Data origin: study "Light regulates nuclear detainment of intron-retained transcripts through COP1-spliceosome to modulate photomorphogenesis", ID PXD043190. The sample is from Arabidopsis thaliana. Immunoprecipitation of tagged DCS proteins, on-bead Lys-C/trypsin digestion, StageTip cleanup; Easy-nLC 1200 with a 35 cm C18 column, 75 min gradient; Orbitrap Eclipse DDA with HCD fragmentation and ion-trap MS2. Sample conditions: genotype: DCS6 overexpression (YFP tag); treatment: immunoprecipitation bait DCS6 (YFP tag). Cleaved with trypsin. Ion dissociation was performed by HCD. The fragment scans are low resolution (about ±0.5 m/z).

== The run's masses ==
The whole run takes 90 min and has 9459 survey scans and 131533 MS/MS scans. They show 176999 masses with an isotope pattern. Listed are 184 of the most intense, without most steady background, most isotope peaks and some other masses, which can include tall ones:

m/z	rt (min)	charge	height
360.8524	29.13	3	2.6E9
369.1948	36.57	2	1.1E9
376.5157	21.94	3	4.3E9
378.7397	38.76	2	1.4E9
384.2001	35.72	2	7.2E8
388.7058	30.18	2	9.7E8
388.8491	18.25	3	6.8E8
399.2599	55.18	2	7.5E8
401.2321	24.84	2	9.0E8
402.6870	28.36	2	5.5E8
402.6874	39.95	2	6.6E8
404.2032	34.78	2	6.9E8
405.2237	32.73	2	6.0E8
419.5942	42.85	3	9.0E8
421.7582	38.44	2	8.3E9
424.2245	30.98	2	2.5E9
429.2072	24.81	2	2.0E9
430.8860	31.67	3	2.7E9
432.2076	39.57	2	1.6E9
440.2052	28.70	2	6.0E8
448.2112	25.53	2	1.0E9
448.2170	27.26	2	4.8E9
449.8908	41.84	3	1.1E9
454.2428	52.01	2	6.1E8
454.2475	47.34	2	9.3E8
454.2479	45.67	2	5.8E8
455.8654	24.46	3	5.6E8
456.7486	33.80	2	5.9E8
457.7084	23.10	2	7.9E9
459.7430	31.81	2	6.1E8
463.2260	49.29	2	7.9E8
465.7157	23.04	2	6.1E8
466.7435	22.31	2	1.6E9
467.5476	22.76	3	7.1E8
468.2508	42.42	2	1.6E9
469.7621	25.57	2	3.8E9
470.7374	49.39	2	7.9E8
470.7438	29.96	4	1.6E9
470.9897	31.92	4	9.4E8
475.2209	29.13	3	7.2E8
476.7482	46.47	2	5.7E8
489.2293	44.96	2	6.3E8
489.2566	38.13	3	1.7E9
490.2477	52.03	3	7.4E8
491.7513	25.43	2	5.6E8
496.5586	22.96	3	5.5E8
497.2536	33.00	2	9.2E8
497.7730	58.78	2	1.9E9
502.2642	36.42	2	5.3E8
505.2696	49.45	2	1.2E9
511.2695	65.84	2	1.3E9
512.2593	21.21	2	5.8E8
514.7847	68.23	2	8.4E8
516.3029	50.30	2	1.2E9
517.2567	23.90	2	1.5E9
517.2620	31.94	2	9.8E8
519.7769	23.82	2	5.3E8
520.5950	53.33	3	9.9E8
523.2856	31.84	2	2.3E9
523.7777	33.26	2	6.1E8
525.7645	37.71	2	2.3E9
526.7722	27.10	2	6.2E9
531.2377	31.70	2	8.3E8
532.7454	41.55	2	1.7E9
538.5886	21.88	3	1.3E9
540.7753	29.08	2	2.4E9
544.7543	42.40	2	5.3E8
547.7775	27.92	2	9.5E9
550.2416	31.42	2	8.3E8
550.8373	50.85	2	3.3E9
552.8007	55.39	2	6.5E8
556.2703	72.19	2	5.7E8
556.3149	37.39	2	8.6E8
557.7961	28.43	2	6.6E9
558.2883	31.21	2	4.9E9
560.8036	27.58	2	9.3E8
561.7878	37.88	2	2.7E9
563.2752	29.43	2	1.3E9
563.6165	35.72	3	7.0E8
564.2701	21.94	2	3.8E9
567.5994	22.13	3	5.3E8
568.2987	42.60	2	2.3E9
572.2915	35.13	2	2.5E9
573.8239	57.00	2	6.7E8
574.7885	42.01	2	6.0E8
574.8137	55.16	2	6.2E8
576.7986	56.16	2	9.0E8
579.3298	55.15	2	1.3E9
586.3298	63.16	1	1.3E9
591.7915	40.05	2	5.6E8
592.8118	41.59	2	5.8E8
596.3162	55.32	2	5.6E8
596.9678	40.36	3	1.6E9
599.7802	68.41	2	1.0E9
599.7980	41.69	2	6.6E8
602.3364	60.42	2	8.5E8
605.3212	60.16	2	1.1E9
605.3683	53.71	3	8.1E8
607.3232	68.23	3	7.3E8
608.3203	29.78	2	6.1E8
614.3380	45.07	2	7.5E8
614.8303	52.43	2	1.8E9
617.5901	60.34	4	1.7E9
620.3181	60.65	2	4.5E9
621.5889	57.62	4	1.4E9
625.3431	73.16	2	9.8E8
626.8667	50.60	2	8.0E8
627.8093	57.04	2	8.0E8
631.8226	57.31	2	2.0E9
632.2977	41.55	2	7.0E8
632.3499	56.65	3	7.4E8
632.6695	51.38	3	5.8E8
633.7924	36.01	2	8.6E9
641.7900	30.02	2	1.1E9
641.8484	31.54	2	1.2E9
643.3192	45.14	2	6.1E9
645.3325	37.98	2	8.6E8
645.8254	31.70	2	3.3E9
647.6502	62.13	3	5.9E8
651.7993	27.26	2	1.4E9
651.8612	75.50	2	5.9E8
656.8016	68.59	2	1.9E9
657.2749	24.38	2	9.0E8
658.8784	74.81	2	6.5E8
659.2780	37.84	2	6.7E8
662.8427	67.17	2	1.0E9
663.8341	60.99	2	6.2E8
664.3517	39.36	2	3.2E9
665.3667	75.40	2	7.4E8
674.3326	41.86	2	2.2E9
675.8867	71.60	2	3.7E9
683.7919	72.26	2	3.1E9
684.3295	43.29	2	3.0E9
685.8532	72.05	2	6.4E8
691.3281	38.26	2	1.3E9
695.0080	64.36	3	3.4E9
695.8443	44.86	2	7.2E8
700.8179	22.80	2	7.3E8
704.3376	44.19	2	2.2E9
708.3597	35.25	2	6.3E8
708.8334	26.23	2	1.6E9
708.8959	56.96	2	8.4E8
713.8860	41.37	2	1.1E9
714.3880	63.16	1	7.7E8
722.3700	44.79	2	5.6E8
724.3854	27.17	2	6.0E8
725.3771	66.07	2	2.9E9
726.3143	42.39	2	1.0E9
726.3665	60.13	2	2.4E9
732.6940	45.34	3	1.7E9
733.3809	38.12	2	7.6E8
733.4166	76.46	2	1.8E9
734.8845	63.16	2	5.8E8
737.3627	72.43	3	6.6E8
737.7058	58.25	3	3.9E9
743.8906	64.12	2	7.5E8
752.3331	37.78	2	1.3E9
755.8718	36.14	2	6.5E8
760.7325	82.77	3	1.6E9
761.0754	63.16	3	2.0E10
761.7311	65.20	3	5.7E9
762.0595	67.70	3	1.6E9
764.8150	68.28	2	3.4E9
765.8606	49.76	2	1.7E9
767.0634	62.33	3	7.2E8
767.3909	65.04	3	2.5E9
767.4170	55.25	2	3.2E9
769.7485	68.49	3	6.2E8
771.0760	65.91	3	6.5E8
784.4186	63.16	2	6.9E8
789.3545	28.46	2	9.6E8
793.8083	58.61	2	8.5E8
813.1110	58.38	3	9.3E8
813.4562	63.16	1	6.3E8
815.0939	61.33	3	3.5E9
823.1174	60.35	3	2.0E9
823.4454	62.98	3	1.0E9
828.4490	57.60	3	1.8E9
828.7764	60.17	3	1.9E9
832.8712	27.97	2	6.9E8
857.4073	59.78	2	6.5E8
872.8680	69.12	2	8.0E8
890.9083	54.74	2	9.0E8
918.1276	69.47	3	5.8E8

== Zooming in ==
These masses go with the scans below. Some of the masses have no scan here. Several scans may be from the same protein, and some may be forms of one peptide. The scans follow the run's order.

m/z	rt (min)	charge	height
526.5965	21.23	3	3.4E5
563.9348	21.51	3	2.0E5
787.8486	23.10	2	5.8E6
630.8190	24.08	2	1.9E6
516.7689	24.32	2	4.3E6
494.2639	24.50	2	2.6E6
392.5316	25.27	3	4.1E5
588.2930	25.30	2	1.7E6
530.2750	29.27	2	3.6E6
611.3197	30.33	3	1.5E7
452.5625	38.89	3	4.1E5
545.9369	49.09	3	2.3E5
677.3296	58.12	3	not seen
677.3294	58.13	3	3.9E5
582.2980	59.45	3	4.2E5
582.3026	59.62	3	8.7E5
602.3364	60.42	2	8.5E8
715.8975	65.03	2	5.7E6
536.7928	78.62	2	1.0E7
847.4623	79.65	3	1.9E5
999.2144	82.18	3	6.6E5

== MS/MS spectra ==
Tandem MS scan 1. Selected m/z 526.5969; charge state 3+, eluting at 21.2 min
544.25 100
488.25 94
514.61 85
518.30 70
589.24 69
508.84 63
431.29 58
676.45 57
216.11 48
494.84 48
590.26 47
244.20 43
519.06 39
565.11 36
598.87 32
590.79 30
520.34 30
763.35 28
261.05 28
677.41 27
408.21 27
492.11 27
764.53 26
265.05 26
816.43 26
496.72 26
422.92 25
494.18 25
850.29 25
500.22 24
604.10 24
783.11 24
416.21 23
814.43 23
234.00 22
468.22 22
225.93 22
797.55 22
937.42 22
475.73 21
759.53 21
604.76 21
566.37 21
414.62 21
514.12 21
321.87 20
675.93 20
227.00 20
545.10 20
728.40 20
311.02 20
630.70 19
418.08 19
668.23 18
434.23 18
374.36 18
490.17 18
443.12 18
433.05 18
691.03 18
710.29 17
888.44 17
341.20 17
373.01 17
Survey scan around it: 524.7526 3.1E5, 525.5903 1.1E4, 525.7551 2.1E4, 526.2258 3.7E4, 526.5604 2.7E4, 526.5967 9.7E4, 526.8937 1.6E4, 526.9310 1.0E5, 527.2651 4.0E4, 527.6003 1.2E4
Peak assignments: 261.05 y2 | 374.36 y3 | 431.29 y4 | 518.30 y5 | 589.24 y6 | 676.45 y7 | 763.35 y8 | 937.42 y10 | 216.11 b2 | 544.25 b5 | 728.40 b7 | 408.21 b8^2 | 500.22 y5-H2O | 710.29 b7-H2O | 545.10 b5 13C | 677.41 y7 13C
Best match: SKEQAPSSSSASGLNK
How sure: 99%
From: Uncharacterized protein (C24_LOCUS16421, A0A5S9XMU9)

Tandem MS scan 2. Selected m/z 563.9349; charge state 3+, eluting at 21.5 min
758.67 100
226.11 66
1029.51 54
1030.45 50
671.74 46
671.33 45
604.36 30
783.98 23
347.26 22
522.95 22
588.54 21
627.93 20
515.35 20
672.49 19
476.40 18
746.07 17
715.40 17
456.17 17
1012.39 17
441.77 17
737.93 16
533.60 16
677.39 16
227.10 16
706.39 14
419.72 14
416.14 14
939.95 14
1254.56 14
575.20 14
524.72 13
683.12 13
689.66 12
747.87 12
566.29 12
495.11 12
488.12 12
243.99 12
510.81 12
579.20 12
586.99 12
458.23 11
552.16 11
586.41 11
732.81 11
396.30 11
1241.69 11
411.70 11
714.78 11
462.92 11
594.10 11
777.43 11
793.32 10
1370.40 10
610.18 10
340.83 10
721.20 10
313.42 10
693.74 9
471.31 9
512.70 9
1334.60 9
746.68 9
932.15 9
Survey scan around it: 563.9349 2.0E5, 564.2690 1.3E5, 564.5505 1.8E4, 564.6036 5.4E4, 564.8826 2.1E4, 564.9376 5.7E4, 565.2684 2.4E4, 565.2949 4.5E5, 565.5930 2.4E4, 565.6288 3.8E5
Peak assignments: 347.26 y3 | 476.40 y4 | 604.36 y5 | 1029.51 y9 | 1254.56 y11 | 627.93 y11^2 | 671.74 y12^2 | 758.67 y14^2 | 586.41 y5-H2O | 515.35 y9^2 or b6-H2O
Best match: SSSSSPKPDNVQEAEK
How sure: 99%
From: Peptide methionine sulfoxide reductase B1, chloroplastic (MSRB1, Q9C8M2)

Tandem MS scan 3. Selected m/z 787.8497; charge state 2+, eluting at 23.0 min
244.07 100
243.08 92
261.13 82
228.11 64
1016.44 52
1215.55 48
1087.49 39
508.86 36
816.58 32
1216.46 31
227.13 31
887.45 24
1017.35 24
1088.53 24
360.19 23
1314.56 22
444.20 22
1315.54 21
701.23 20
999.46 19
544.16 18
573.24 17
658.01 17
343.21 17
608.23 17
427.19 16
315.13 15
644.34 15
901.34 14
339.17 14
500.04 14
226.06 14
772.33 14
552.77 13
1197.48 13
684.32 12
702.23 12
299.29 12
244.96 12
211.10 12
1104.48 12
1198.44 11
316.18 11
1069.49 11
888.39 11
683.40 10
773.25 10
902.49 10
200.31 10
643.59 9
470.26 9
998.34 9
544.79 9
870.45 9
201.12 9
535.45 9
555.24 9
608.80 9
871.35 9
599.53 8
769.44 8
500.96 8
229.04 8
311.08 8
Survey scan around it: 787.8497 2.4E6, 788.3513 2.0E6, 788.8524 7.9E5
Peak assignments: 261.13 y2 | 360.19 y3 | 315.13 b3 | 444.20 b4 | 701.23 b6 | 887.45 b8 | 1016.44 b9 | 508.86 b9^2 | 1087.49 b10 | 1215.55 b11 | 608.23 b11^2 | 1314.56 b12 | 658.01 b12^2 | 243.08 y2-H2O | 244.07 y2-NH3 | 343.21 y3-NH3 | 470.26 y4-H2O | 427.19 b4-NH3 | 555.24 b5-NH3 | 683.40 b6-H2O | 684.32 b6-NH3 | 870.45 b8-NH3 | 998.34 b9-H2O | 999.46 b9-NH3 | 1069.49 b10-H2O | 1197.48 b11-H2O | 888.39 b8 13C | 1017.35 b9 13C | 1088.53 b10 13C | 1198.44 b11-H2O 13C | 1216.46 b11 13C | 1315.54 b12 13C
Best match: ANEEKEDAEAQVQN
How sure: 98%
From: Uncharacterized protein At2g34160 (At2g34160, O22969)

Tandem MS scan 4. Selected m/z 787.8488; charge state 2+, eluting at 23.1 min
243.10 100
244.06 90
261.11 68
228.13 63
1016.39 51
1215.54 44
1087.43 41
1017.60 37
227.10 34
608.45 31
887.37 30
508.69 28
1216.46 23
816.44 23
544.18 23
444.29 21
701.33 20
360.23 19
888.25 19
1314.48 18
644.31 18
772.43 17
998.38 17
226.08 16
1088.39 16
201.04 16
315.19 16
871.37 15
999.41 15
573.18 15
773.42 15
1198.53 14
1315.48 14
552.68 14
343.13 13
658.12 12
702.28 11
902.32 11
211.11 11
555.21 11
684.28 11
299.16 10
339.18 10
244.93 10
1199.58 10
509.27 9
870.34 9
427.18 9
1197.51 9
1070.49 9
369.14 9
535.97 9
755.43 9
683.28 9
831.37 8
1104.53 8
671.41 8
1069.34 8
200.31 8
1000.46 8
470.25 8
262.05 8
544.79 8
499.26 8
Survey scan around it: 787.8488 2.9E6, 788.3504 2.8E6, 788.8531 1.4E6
The same precursor as scan 3 and at about the same time. The peaks in common include scan 3's b9, b9^2, b10, b11, b11^2, b12, y2 and y3.
Peak assignments: 261.11 y2 | 360.23 y3 | 315.19 b3 | 701.33 b6 | 816.44 b7 | 887.37 b8 | 1016.39 b9 | 508.69 b9^2 | 1087.43 b10 | 1215.54 b11 | 608.45 b11^2 | 1314.48 b12 | 243.10 y2-H2O | 343.13 y3-NH3 | 470.25 y4-H2O | 427.18 b4-NH3 | 555.21 b5-NH3 | 683.28 b6-H2O | 684.28 b6-NH3 | 870.34 b8-NH3 | 998.38 b9-H2O | 1070.49 b10-NH3 | 1197.51 b11-H2O | 1198.53 b11-NH3 | 444.29 b4 or b8^2 | 544.18 a5 or b10^2 | 702.28 b6 13C | 888.25 b8 13C | 1088.39 b10 13C | 1199.58 b11-NH3 13C | 1216.46 b11 13C | 1315.48 b12 13C
Best match: ANEEKEDAEAQVQN
How sure: 95%
From: Uncharacterized protein At2g34160 (At2g34160, O22969)

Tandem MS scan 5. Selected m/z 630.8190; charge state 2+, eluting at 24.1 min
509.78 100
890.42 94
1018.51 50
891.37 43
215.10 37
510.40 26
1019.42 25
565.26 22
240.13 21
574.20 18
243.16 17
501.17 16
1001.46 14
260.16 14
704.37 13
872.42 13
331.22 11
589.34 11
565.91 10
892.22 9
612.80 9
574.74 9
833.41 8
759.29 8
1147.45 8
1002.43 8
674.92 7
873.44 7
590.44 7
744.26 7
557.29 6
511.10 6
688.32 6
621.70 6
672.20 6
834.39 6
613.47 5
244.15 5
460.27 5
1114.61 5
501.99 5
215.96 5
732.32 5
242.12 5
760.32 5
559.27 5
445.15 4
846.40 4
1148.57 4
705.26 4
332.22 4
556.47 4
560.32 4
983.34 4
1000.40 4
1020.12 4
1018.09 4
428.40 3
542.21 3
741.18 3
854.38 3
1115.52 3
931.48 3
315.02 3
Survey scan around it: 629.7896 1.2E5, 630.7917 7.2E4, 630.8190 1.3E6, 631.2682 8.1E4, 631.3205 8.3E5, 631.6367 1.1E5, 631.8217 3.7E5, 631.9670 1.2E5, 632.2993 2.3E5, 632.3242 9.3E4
Peak assignments: 260.16 y2 | 331.22 y3 | 460.27 y4 | 589.34 y5 | 704.37 y6 | 833.41 y7 | 890.42 y8 | 1018.51 y9 | 509.78 y9^2 | 574.20 y10^2 | 243.16 b2 | 428.40 b4 | 557.29 b5 | 672.20 b6 | 1001.46 b9 | 1114.61 b10 | 242.12 y2-H2O | 872.42 y8-H2O | 565.26 y10-H2O^2 | 215.10 a2 | 705.26 y6 13C | 891.37 y8 13C | 1002.43 b9 13C | 1019.42 y9 13C | 1115.52 b10 13C
Best match: LEKGEDEEALK
How sure: 99%
From: protein SLOW GREEN 1, chloroplastic (SG1, Q9LS48)

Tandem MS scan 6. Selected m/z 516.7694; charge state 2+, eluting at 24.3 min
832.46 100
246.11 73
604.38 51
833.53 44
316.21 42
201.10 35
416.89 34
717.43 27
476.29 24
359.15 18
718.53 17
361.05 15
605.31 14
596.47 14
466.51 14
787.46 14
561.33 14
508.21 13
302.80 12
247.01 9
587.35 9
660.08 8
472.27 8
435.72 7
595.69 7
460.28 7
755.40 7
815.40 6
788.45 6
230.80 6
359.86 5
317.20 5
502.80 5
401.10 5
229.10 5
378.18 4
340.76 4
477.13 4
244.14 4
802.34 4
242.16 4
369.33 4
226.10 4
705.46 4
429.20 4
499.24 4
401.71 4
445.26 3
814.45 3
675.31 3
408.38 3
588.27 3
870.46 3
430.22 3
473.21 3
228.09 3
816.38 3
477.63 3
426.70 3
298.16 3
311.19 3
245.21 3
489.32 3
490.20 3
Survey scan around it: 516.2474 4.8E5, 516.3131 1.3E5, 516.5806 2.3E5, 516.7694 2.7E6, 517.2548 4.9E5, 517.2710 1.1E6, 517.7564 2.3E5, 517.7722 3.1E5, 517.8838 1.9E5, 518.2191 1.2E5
Peak assignments: 246.11 y2 | 476.29 y4 | 604.38 y5 | 302.80 y5^2 | 717.43 y6 | 359.15 y6^2 | 832.46 y7 | 416.89 y7^2 | 466.51 y8^2 | 201.10 b2 | 316.21 b3 | 429.20 b4 | 787.46 b7 | 587.35 y5-NH3 | 814.45 y7-H2O | 815.40 y7-NH3 | 298.16 b3-H2O | 477.13 y4 13C | 588.27 y5-NH3 13C | 605.31 y5 13C | 788.45 b7 13C | 816.38 y7-NH3 13C | 833.53 y7 13C
Best match: TVDIKDDAR
How sure: 99%
From: Uncharacterized protein At2g34160 (At2g34160, O22969)

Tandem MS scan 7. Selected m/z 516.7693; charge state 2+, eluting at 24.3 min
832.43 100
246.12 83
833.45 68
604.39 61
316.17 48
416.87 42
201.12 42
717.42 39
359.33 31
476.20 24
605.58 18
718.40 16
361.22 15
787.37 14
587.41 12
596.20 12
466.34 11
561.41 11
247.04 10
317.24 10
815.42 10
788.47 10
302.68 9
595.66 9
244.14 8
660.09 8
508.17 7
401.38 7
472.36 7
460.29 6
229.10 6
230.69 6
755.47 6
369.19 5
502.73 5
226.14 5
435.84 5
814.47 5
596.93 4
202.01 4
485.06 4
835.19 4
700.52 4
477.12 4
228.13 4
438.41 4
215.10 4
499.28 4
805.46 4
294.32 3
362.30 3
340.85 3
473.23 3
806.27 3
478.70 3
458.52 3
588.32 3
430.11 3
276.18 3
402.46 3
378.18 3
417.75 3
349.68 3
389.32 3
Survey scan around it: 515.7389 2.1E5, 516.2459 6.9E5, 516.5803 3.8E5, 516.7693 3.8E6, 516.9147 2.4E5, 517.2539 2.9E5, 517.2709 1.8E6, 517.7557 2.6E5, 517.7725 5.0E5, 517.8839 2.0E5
The same precursor as scan 6 and at about the same time. The peaks in common include scan 6's y4, y5, y5^2, y6, y6^2, y7, y7^2 and y8^2.
Peak assignments: 246.12 y2 | 361.22 y3 | 476.20 y4 | 604.39 y5 | 302.68 y5^2 | 717.42 y6 | 359.33 y6^2 | 832.43 y7 | 416.87 y7^2 | 466.34 y8^2 | 201.12 b2 | 316.17 b3 | 787.37 b7 | 228.13 y2-H2O | 229.10 y2-NH3 | 814.47 y7-H2O | 815.42 y7-NH3 | 362.30 y3 13C | 477.12 y4 13C | 605.58 y5 13C | 718.40 y6 13C | 833.45 y7 13C
Best match: TVDIKDDAR
How sure: 99%
From: Uncharacterized protein At2g34160 (At2g34160, O22969)

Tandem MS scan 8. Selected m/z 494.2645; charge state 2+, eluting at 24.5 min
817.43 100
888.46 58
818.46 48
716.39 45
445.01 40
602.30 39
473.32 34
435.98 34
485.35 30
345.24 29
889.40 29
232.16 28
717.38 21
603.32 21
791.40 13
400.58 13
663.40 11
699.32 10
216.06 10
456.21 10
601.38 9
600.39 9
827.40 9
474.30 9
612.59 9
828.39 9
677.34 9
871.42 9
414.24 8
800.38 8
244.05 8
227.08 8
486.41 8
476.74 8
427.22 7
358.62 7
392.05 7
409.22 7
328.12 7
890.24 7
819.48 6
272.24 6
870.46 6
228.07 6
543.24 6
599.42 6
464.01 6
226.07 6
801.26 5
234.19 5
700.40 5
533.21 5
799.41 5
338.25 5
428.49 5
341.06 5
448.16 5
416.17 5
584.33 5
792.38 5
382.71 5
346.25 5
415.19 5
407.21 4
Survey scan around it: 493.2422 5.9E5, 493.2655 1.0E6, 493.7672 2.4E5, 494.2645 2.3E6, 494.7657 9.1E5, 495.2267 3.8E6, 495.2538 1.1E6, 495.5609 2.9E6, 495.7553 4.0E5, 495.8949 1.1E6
Peak assignments: 232.16 y2 | 345.24 y3 | 473.32 y4 | 602.30 y5 | 716.39 y6 | 817.43 y7 | 409.22 y7^2 | 888.46 y8 | 445.01 y8^2 | 272.24 b3 | 328.12 y3-NH3 | 456.21 y4-NH3 | 584.33 y5-H2O | 699.32 y6-NH3 | 799.41 y7-H2O | 800.38 y7-NH3 | 870.46 y8-H2O | 871.42 y8-NH3 | 244.05 a3 | 485.35 precursor-H2O^2 | 474.30 y4 13C | 603.32 y5 13C | 700.40 y6-NH3 13C | 717.38 y6 13C | 801.26 y7-NH3 13C | 818.46 y7 13C | 889.40 y8 13C
Best match: VATNEQLGR
How sure: 99%
From: Serine carboxypeptidase-like 29 (SCPL29, Q949Q7)

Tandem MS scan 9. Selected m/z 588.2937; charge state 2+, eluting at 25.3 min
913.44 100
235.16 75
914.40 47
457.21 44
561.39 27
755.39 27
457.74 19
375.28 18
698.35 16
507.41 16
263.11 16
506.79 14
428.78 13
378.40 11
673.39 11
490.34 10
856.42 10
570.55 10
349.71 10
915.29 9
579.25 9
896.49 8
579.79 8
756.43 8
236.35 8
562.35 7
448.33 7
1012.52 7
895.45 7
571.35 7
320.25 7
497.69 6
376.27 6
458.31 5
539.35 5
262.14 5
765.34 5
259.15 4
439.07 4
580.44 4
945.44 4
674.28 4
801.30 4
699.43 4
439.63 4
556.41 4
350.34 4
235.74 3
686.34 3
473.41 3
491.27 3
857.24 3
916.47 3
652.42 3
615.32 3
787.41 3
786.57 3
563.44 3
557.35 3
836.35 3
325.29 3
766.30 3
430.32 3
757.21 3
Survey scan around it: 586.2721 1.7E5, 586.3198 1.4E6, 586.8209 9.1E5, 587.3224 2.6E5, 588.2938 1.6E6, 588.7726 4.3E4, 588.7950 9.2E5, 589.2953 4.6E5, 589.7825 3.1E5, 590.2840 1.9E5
Peak assignments: 262.14 y2 | 375.28 y3 | 490.34 y4 | 561.39 y5 | 698.35 y6 | 349.71 y6^2 | 755.39 y7 | 378.40 y7^2 | 856.42 y8 | 428.78 y8^2 | 913.44 y9 | 457.21 y9^2 | 1012.52 y10 | 506.79 y10^2 | 263.11 b2 | 320.25 b3 | 615.32 b6 | 686.34 b7 | 801.30 b8 | 895.45 y9-H2O | 235.16 a2 | 896.49 b9-H2O or y9-NH3 | 579.25 precursor-H2O^2 | 376.27 y3 13C | 491.27 y4 13C | 562.35 y5 13C | 699.43 y6 13C | 756.43 y7 13C | 857.24 y8 13C
Best match: YVGTGHADLSR
How sure: 99%
From: Uncharacterized protein At3g23325 (At3g23325, Q9LW64) (or a close relative)

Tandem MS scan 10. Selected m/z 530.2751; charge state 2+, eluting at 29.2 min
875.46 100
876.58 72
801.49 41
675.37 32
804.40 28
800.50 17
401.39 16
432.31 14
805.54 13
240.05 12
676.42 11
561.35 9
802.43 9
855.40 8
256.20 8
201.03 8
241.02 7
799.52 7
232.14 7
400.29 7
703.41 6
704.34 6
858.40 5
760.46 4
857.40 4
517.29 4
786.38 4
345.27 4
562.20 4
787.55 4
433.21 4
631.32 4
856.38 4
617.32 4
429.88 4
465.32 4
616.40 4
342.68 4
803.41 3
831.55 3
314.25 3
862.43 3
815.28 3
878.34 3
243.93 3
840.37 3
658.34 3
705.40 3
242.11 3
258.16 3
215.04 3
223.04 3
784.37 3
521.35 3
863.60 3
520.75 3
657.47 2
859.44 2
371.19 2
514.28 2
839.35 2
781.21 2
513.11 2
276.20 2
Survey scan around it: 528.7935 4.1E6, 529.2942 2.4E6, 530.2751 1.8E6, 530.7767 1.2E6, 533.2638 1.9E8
Peak assignments: 232.14 y2 | 345.27 y3 | 432.31 y4 | 561.35 y5 | 675.37 y6 | 804.40 y7 | 875.46 y8 | 256.20 b3 | 658.34 y6-NH3 | 786.38 y7-H2O | 858.40 y8-NH3 | 800.50 a8 | 433.21 y4 13C | 562.20 y5 13C | 676.42 y6 13C | 805.54 y7 13C | 859.44 y8-NH3 13C | 876.58 y8 13C
Best match: AIAENESIGR
How sure: 99%
From: Uncharacterized protein At3g23325 (At3g23325, Q9LW64) (or a close relative)

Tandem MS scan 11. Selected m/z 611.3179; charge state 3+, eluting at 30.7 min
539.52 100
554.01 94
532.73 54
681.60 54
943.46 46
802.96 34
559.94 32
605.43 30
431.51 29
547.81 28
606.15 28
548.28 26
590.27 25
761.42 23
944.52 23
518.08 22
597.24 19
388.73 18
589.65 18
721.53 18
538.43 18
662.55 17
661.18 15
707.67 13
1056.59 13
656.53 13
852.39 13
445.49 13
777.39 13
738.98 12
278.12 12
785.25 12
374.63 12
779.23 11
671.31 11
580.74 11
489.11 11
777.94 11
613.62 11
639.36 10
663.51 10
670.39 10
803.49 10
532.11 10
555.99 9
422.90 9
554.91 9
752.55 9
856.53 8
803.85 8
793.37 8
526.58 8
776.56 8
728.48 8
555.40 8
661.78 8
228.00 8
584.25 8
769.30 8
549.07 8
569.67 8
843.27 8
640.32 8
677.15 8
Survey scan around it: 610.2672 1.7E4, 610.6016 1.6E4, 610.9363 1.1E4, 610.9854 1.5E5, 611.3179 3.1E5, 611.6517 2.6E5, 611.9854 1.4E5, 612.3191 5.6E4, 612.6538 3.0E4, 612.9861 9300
Peak assignments: 278.12 y2 | 670.39 y6 | 785.25 y7 | 856.53 y8 | 943.46 y9 | 1056.59 y10 | 597.24 y11^2 | 681.60 y13^2 | 738.98 y14^2 | 802.96 y15^2 | 852.39 y16^2 | 228.00 b2 | 639.36 b6 | 776.56 b7 | 445.49 b8^2 | 489.11 b9^2 | 661.18 b13^2 | 777.94 b15^2 | 605.43 precursor-H2O^3 | 944.52 y9 13C
Best match: KVKDPAHLSADGTYAMK
How sure: 99%
From: non-specific serine/threonine protein kinase (At5g08160, A0A178UQ32)

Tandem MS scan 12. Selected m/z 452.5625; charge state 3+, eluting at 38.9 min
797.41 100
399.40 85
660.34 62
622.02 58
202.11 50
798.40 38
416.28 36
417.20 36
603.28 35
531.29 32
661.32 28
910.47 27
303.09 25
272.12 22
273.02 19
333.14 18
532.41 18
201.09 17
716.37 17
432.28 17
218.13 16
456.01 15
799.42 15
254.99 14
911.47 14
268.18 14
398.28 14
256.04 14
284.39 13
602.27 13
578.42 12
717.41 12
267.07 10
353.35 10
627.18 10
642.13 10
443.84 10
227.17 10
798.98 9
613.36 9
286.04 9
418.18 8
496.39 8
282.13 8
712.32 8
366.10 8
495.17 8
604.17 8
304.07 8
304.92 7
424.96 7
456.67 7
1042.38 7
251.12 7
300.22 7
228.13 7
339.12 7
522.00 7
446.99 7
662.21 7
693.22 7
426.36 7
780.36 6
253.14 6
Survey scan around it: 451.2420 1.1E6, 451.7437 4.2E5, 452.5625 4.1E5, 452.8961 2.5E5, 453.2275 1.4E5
Peak assignments: 303.09 y2 | 432.28 y3 | 531.29 y4 | 660.34 y5 | 797.41 y6 | 399.40 y6^2 | 910.47 y7 | 456.01 y7^2 | 578.42 y9^2 | 622.02 y10^2 | 201.09 b2 | 780.36 y6-NH3 | 661.32 y5 13C | 798.40 y6 13C | 911.47 y7 13C
Best match: LSNMLHEVEQR
How sure: 99%
From: BEL1-like homeodomain protein 1 (BLH1, Q9SJ56)

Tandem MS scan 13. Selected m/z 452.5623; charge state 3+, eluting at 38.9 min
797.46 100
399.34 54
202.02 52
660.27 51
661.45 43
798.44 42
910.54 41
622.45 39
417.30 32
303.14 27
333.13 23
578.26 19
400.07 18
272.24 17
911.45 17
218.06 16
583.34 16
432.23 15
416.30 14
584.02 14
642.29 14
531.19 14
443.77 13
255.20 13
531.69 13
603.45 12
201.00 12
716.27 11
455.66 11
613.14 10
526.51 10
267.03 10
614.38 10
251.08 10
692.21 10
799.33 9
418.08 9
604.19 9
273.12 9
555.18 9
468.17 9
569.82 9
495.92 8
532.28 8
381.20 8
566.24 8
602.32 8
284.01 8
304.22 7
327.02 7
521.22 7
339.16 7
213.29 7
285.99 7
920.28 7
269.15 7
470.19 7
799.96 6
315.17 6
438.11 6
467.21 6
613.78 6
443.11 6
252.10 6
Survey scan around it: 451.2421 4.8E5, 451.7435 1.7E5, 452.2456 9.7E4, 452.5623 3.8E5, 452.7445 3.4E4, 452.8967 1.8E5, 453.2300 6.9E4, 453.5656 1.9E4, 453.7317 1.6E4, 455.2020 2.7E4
Same precursor as scan 12 and at about the same time. Shared peaks include scan 12's y3, y4, y5, y6, y6^2, y7, y7^2 and y9^2.
Peak assignments: 303.14 y2 | 432.23 y3 | 531.19 y4 | 660.27 y5 | 797.46 y6 | 399.34 y6^2 | 910.54 y7 | 455.66 y7^2 | 521.22 y8^2 | 578.26 y9^2 | 201.00 b2 | 315.17 b3 | 798.44 y6 13C | 911.45 y7 13C
Best match: LSNMLHEVEQR
How sure: 99%
From: BEL1-like homeodomain protein 1 (BLH1, Q9SJ56)

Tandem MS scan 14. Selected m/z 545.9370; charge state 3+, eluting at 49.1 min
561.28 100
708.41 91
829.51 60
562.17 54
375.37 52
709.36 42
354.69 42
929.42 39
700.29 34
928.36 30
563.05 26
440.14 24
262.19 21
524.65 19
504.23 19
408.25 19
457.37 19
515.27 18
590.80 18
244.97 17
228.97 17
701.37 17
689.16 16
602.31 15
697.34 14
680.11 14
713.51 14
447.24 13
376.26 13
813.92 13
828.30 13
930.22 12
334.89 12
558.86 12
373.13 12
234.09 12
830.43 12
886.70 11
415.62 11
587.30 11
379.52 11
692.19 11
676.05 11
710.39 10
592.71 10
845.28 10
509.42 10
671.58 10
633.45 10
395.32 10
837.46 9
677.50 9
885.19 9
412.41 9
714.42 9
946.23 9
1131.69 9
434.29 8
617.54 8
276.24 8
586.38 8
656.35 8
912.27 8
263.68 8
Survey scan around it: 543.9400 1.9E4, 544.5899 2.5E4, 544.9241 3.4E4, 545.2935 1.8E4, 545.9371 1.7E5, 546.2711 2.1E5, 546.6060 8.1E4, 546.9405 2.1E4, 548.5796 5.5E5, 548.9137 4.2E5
Peak assignments: 262.19 y2 | 375.37 y3 | 504.23 y4 | 561.28 y5 | 708.41 y6 | 354.69 y6^2 | 590.80 y10^2 | 697.34 y12^2 | 457.37 b5 | 700.29 b7 | 829.51 b8 | 415.62 b8^2 | 928.36 b9 | 440.14 b5-NH3 | 376.26 y3 13C | 701.37 b7 13C | 709.36 y6 13C | 830.43 b8 13C
Best match: GGENVKDEVFGEISR
How sure: 99%
From: Methyl-CpG-binding domain-containing protein 9 (MBD9, Q9SGH2)

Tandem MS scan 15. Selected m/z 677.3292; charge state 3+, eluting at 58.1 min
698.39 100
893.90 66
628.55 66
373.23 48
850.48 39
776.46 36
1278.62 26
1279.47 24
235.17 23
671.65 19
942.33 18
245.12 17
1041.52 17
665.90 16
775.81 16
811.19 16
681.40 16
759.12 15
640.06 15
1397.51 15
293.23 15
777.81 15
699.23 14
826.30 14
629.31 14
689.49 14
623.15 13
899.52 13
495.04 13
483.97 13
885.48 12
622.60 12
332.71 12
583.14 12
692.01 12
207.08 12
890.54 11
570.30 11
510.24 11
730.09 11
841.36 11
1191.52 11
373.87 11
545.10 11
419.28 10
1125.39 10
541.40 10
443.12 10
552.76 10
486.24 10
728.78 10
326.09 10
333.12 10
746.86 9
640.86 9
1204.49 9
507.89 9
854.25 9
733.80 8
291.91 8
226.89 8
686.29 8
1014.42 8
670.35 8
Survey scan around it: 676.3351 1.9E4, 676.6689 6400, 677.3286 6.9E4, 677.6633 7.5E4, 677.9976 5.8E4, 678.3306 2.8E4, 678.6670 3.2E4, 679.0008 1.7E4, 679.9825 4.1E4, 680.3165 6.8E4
Peak assignments: 373.23 y3 | 486.24 y4 | 698.39 y6 | 552.76 y9^2 | 1191.52 y10 | 1278.62 y11 | 640.06 y11^2 | 689.49 y12^2 | 776.46 y14^2 | 893.90 y16^2 | 628.55 y17^3 | 245.12 b2 | 1041.52 b10 | 1204.49 b11 | 681.40 y6-NH3 | 942.33 b17^2 or y17^2 | 671.65 precursor-H2O^3 | 699.23 y6 13C | 1279.47 y11 13C
Best match: FPSFSSVSSDYKPDLPEK
How sure: 99%
From: Uncharacterized protein (AN1_LOCUS22572, A0A654G1Z7)

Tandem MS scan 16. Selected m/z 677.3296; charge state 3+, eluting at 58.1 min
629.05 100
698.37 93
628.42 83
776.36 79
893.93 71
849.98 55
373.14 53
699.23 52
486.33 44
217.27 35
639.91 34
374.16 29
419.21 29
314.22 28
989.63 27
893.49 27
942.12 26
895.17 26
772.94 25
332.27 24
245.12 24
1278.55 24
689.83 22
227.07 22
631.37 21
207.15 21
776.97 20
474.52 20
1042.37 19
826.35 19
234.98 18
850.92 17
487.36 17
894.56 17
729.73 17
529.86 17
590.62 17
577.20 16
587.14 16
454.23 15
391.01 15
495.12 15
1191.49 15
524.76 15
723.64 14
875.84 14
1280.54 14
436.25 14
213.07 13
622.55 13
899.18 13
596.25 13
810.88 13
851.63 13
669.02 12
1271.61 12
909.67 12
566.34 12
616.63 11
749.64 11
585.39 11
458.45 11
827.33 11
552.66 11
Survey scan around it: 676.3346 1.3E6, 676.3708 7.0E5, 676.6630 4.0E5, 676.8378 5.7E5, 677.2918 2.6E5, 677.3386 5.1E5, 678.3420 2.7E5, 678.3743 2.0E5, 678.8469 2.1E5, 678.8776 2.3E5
Same precursor as scan 15 and at about the same time. The peaks in common include scan 15's y9^2, y10, y11, y11^2, y12^2, y14^2, y16^2 and y17^3.
Peak assignments: 373.14 y3 | 486.33 y4 | 698.37 y6 | 826.35 y7 | 989.63 y8 | 552.66 y9^2 | 1191.49 y10 | 1278.55 y11 | 639.91 y11^2 | 689.83 y12^2 | 776.36 y14^2 | 849.98 y15^2 | 893.49 y16^2 | 942.12 y17^2 | 628.42 y17^3 | 245.12 b2 | 332.27 b3 | 566.34 b5 | 772.94 b14^2 | 227.07 b2-H2O | 314.22 b3-H2O | 217.27 a2 | 596.25 y10^2 or y16^3 | 487.36 y4 13C | 699.23 y6 13C | 827.33 y7 13C
Best match: FPSFSSVSSDYKPDLPEK
How sure: 99%
From: Uncharacterized protein (AN1_LOCUS22572, A0A654G1Z7)

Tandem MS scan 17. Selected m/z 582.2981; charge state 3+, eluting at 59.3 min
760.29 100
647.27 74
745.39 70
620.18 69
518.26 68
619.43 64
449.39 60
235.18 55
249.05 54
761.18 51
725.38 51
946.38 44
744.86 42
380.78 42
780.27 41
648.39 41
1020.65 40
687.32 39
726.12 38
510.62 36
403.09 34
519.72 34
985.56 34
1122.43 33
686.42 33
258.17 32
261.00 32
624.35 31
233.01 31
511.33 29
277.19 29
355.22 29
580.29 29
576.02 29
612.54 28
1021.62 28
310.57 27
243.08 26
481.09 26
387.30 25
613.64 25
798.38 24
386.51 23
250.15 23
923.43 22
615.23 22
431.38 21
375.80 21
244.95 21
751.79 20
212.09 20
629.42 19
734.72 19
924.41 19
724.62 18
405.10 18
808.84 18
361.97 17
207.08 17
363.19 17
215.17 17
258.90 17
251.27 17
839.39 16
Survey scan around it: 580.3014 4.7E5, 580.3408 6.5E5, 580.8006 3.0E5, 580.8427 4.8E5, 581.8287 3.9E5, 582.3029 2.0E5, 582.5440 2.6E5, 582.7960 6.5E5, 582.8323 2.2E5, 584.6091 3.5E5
Peak assignments: 405.10 y3 | 518.26 y4 | 647.27 y5 | 760.29 y6 | 380.78 y6^2 | 923.43 y7 | 1020.65 y8 | 510.62 y8^2 | 686.42 y11^2 | 277.19 b2 | 624.35 b5 | 725.38 b6 | 985.56 b8 | 249.05 a2 | 648.39 y5 13C | 761.18 y6 13C | 1021.62 y8 13C
Best match: FEPHLTPYIELEEK
How sure: 99%
From: Vacuolar protein sorting-associated protein 53 A (VPS53, Q0WQF4)

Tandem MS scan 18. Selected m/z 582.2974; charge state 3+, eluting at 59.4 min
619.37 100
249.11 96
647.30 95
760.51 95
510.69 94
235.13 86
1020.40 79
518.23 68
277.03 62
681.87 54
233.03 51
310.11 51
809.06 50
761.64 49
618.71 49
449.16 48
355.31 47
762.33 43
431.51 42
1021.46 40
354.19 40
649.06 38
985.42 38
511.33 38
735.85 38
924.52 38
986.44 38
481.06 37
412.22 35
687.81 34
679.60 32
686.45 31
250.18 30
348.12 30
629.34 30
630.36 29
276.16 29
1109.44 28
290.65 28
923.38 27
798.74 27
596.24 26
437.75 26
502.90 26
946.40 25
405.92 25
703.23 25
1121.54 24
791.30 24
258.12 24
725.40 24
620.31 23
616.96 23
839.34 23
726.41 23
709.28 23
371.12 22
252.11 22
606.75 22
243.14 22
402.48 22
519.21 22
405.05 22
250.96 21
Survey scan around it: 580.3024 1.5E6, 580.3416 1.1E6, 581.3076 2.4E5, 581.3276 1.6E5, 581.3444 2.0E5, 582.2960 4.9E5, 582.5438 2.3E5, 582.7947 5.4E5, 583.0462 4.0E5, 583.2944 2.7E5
The same precursor as scan 17 and at about the same time. The peaks in common include that scan's y3, y4, y5, y6, y7, y8, y8^2 and y11^2.
Peak assignments: 276.16 y2 | 405.05 y3 | 518.23 y4 | 647.30 y5 | 760.51 y6 | 923.38 y7 | 1020.40 y8 | 510.69 y8^2 | 1121.54 y9 | 686.45 y11^2 | 277.03 b2 | 725.40 b6 | 985.42 b8 | 735.85 b12^2 | 258.12 y2-H2O | 629.34 y5-H2O | 249.11 a2 | 596.24 a5 | 519.21 y4 13C | 761.64 y6 13C | 1021.46 y8 13C
Best match: FEPHLTPYIELEEK
How sure: 99%
From: Vacuolar protein sorting-associated protein 53 A (VPS53, Q0WQF4)

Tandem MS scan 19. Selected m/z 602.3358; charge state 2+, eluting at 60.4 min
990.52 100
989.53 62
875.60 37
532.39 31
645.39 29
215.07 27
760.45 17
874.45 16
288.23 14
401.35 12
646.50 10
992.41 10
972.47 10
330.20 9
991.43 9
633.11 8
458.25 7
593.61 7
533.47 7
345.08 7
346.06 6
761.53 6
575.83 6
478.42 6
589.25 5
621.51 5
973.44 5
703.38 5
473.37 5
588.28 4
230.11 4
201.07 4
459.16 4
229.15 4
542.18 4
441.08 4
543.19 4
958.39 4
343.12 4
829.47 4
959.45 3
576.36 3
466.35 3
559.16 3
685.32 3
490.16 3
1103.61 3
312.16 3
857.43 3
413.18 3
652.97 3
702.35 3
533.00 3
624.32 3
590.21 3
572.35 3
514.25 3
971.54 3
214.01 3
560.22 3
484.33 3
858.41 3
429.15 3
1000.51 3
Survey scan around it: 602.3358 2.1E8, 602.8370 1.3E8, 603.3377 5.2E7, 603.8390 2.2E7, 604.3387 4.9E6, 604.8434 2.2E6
Peak assignments: 559.16 y5 | 989.53 y9 | 215.07 b2 | 645.39 b6 | 542.18 y5-NH3 | 971.54 y9-H2O | 972.47 y9-NH3 | 973.44 y9-NH3 13C
Best match: LTMLVSAVEQL
How sure: 50%
Not ruled out: anything else - 50%
From: Vacuolar protein sorting-associated protein 53 A (VPS53, Q0WQF4), if the peptide is right

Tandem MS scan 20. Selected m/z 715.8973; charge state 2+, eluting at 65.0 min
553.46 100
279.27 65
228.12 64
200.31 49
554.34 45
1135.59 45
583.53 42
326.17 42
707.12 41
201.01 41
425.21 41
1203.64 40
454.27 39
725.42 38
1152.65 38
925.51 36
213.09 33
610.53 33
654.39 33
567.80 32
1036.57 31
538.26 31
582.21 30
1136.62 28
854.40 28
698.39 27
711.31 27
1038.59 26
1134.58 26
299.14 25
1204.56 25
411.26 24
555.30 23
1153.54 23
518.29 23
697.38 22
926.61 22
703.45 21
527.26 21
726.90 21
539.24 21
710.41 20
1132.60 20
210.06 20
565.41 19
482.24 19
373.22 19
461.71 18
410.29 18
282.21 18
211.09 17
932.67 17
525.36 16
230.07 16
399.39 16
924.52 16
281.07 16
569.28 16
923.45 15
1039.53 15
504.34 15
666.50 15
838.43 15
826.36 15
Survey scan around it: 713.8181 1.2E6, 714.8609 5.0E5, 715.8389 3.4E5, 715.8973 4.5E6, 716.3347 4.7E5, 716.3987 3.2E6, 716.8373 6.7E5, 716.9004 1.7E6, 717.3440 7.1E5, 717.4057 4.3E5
Peak assignments: 279.27 y2 | 703.45 y6 | 932.67 y8 | 1132.60 y10 | 1203.64 y11 | 228.12 b2 | 299.14 b3 | 1152.65 b11 | 210.06 b2-H2O | 281.07 b3-H2O | 282.21 b3-NH3 | 410.29 b4-H2O | 411.26 b4-NH3 | 482.24 b5-NH3 | 582.21 b6-H2O | 710.41 b7-H2O | 711.31 b7-NH3 | 923.45 b9-NH3 | 1134.58 b11-H2O | 200.31 a2 | 707.12 precursor-H2O^2 | 1153.54 b11 13C | 1204.56 y11 13C
Best match: QVAEATKPDLVIF
How sure: 99%
From: Signal recognition particle subunit SRP54 3 (SRP-54C, P49967)

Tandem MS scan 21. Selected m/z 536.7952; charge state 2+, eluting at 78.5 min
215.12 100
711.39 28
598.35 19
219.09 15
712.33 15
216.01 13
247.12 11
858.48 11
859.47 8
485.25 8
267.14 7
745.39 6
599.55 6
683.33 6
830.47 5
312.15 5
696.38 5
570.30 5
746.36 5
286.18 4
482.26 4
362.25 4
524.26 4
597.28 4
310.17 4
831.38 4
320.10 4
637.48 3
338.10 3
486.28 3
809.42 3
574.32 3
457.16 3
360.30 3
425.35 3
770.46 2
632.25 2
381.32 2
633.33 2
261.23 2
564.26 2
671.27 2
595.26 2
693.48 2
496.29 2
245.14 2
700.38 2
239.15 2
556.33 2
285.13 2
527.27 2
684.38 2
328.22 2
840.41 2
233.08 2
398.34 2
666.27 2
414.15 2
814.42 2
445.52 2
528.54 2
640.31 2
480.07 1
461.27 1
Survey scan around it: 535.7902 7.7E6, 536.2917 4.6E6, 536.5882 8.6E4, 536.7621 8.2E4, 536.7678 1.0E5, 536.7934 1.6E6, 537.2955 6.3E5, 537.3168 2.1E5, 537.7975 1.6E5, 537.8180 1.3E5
Peak assignments: 215.12 y2 | 362.25 y3 | 267.14 b2 | 338.10 b3 | 485.25 b4 | 598.35 b5 | 711.39 b6 | 858.48 b7 | 320.10 b3-H2O | 693.48 b6-H2O | 239.15 a2 | 310.17 a3 | 830.47 a7 | 486.28 b4 13C | 599.55 b5 13C | 712.33 b6 13C
Best match: HEAFLLFPV
How sure: 99%
From: non-specific serine/threonine protein kinase (At5g08160, A0A178UQ32)

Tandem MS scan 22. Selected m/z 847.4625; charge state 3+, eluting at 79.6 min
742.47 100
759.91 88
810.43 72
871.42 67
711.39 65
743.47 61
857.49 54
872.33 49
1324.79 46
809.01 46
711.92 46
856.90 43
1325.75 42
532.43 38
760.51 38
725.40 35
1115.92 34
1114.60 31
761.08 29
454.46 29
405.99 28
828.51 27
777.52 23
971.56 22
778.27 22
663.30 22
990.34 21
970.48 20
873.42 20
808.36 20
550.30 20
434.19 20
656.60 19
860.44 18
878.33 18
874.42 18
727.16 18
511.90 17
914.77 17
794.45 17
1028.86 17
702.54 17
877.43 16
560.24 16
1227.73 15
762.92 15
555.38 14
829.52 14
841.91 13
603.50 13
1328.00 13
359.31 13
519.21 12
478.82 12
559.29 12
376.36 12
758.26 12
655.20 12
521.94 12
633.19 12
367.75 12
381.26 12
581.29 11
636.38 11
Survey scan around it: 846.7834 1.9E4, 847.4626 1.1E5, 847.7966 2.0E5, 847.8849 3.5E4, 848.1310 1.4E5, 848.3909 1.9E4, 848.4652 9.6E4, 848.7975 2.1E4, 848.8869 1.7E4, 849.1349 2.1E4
Peak assignments: 532.43 y4 | 742.47 y6 | 871.42 y7 | 970.48 y8 | 1114.60 y10 | 1227.73 y11 | 1324.79 y12 | 663.30 y12^2 | 711.39 y13^2 | 759.91 y14^2 | 808.36 y15^2 | 857.49 y16^2 | 359.31 b4 | 555.38 b6 | 828.51 b9 | 560.24 b12^2 | 810.43 b9-H2O | 743.47 y6 13C | 829.52 b9 13C | 1325.75 y12 13C
Best match: SSPSPVTATPPPPPLGSVEPLPLFR
How sure: 99%
From: Serine/threonine protein phosphatase 2A 57 kDa regulatory subunit B' beta isoform (B'BETA, O04376)

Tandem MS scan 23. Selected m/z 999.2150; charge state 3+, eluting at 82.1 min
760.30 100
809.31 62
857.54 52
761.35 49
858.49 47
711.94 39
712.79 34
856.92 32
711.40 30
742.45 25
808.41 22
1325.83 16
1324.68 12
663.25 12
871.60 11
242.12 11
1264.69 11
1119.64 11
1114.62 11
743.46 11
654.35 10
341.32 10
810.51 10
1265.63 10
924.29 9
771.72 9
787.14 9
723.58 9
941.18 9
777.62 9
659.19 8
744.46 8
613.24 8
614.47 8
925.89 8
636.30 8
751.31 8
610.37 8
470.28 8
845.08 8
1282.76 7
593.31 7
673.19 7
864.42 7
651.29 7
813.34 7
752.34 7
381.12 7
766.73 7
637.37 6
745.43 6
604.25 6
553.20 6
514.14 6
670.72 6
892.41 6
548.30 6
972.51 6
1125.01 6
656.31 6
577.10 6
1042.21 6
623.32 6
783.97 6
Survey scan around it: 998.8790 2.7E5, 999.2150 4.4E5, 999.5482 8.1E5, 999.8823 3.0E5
Peak assignments: 742.45 y6 | 871.60 y7 | 1114.62 y10 | 614.47 y11^2 | 1324.68 y12 | 663.25 y12^2 | 711.40 y13^2 | 760.30 y14^2 | 808.41 y15^2 | 856.92 y16^2 | 242.12 b3 | 341.32 b4 | 813.34 b9 | 1282.76 b14 | 941.18 b20^2 | 892.41 b10-H2O | 1264.69 b14-H2O | 743.46 y6 13C | 1265.63 b14-H2O 13C
Best match: GALVNSSPSPVTATPPPPPLGSVEPLPLFR isolated at M+1
How sure: 90%
From: Serine/threonine protein phosphatase 2A 57 kDa regulatory subunit B' beta isoform (B'BETA, O04376)

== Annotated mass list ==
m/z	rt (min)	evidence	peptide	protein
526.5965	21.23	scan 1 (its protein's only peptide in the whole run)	SKEQAPSSSSASGLNK	Uncharacterized protein (A0A5S9XMU9) (rests on one peptide)
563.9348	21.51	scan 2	SSSSSPKPDNVQEAEK	MSRB1
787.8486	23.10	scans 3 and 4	ANEEKEDAEAQVQN	At2g34160
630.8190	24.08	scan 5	LEKGEDEEALK	SG1
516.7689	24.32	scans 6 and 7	TVDIKDDAR	At2g34160
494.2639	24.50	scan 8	VATNEQLGR	SCPL29
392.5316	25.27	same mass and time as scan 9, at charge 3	YVGTGHADLSR	At3g23325 (or a close relative)
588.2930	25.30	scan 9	YVGTGHADLSR	At3g23325 (or a close relative)
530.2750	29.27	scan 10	AIAENESIGR	At3g23325 (or a close relative)
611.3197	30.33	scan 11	KVKDPAHLSADGTYAMK	non-specific serine/threonine protein kinase (A0A178UQ32)
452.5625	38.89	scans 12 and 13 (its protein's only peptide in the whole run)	LSNMLHEVEQR	BLH1 (rests on one peptide)
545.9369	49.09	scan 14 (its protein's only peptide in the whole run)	GGENVKDEVFGEISR	MBD9 (rests on one peptide)
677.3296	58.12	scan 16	FPSFSSVSSDYKPDLPEK	Uncharacterized protein (A0A654G1Z7)
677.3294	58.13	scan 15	FPSFSSVSSDYKPDLPEK	Uncharacterized protein (A0A654G1Z7)
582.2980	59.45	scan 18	FEPHLTPYIELEEK	VPS53
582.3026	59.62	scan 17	FEPHLTPYIELEEK	VPS53
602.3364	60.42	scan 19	LTMLVSAVEQL (uncertain)	VPS53, if the peptide is right
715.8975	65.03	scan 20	QVAEATKPDLVIF	SRP-54C
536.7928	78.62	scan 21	HEAFLLFPV	non-specific serine/threonine protein kinase (A0A178UQ32)
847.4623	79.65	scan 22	SSPSPVTATPPPPPLGSVEPLPLFR	B'BETA
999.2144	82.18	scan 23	GALVNSSPSPVTATPPPPPLGSVEPLPLFR isolated at M+1	B'BETA

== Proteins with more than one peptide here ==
- Scans 3, 4, 6 and 7: 2 peptides of Uncharacterized protein At2g34160 (At2g34160, O22969). These scans cover residues 83-91 and 117-130 of its 130 residues.
- Scans 9 and 10: 2 peptides of Uncharacterized protein At3g23325 (At3g23325, Q9LW64). These scans cover residues 20-30 and 56-65 of its 87 residues. Each could also come from a close relative.
- Scans 11 and 21: 2 peptides of non-specific serine/threonine protein kinase (At5g08160, A0A178UQ32). These scans cover residues 64-80 and 129-137 of its 347 residues.
- Scans 22 and 23: 2 peptides of Serine/threonine protein phosphatase 2A 57 kDa regulatory subunit B' beta isoform (B'BETA, O04376). These scans cover residues 47-76 of its 499 residues.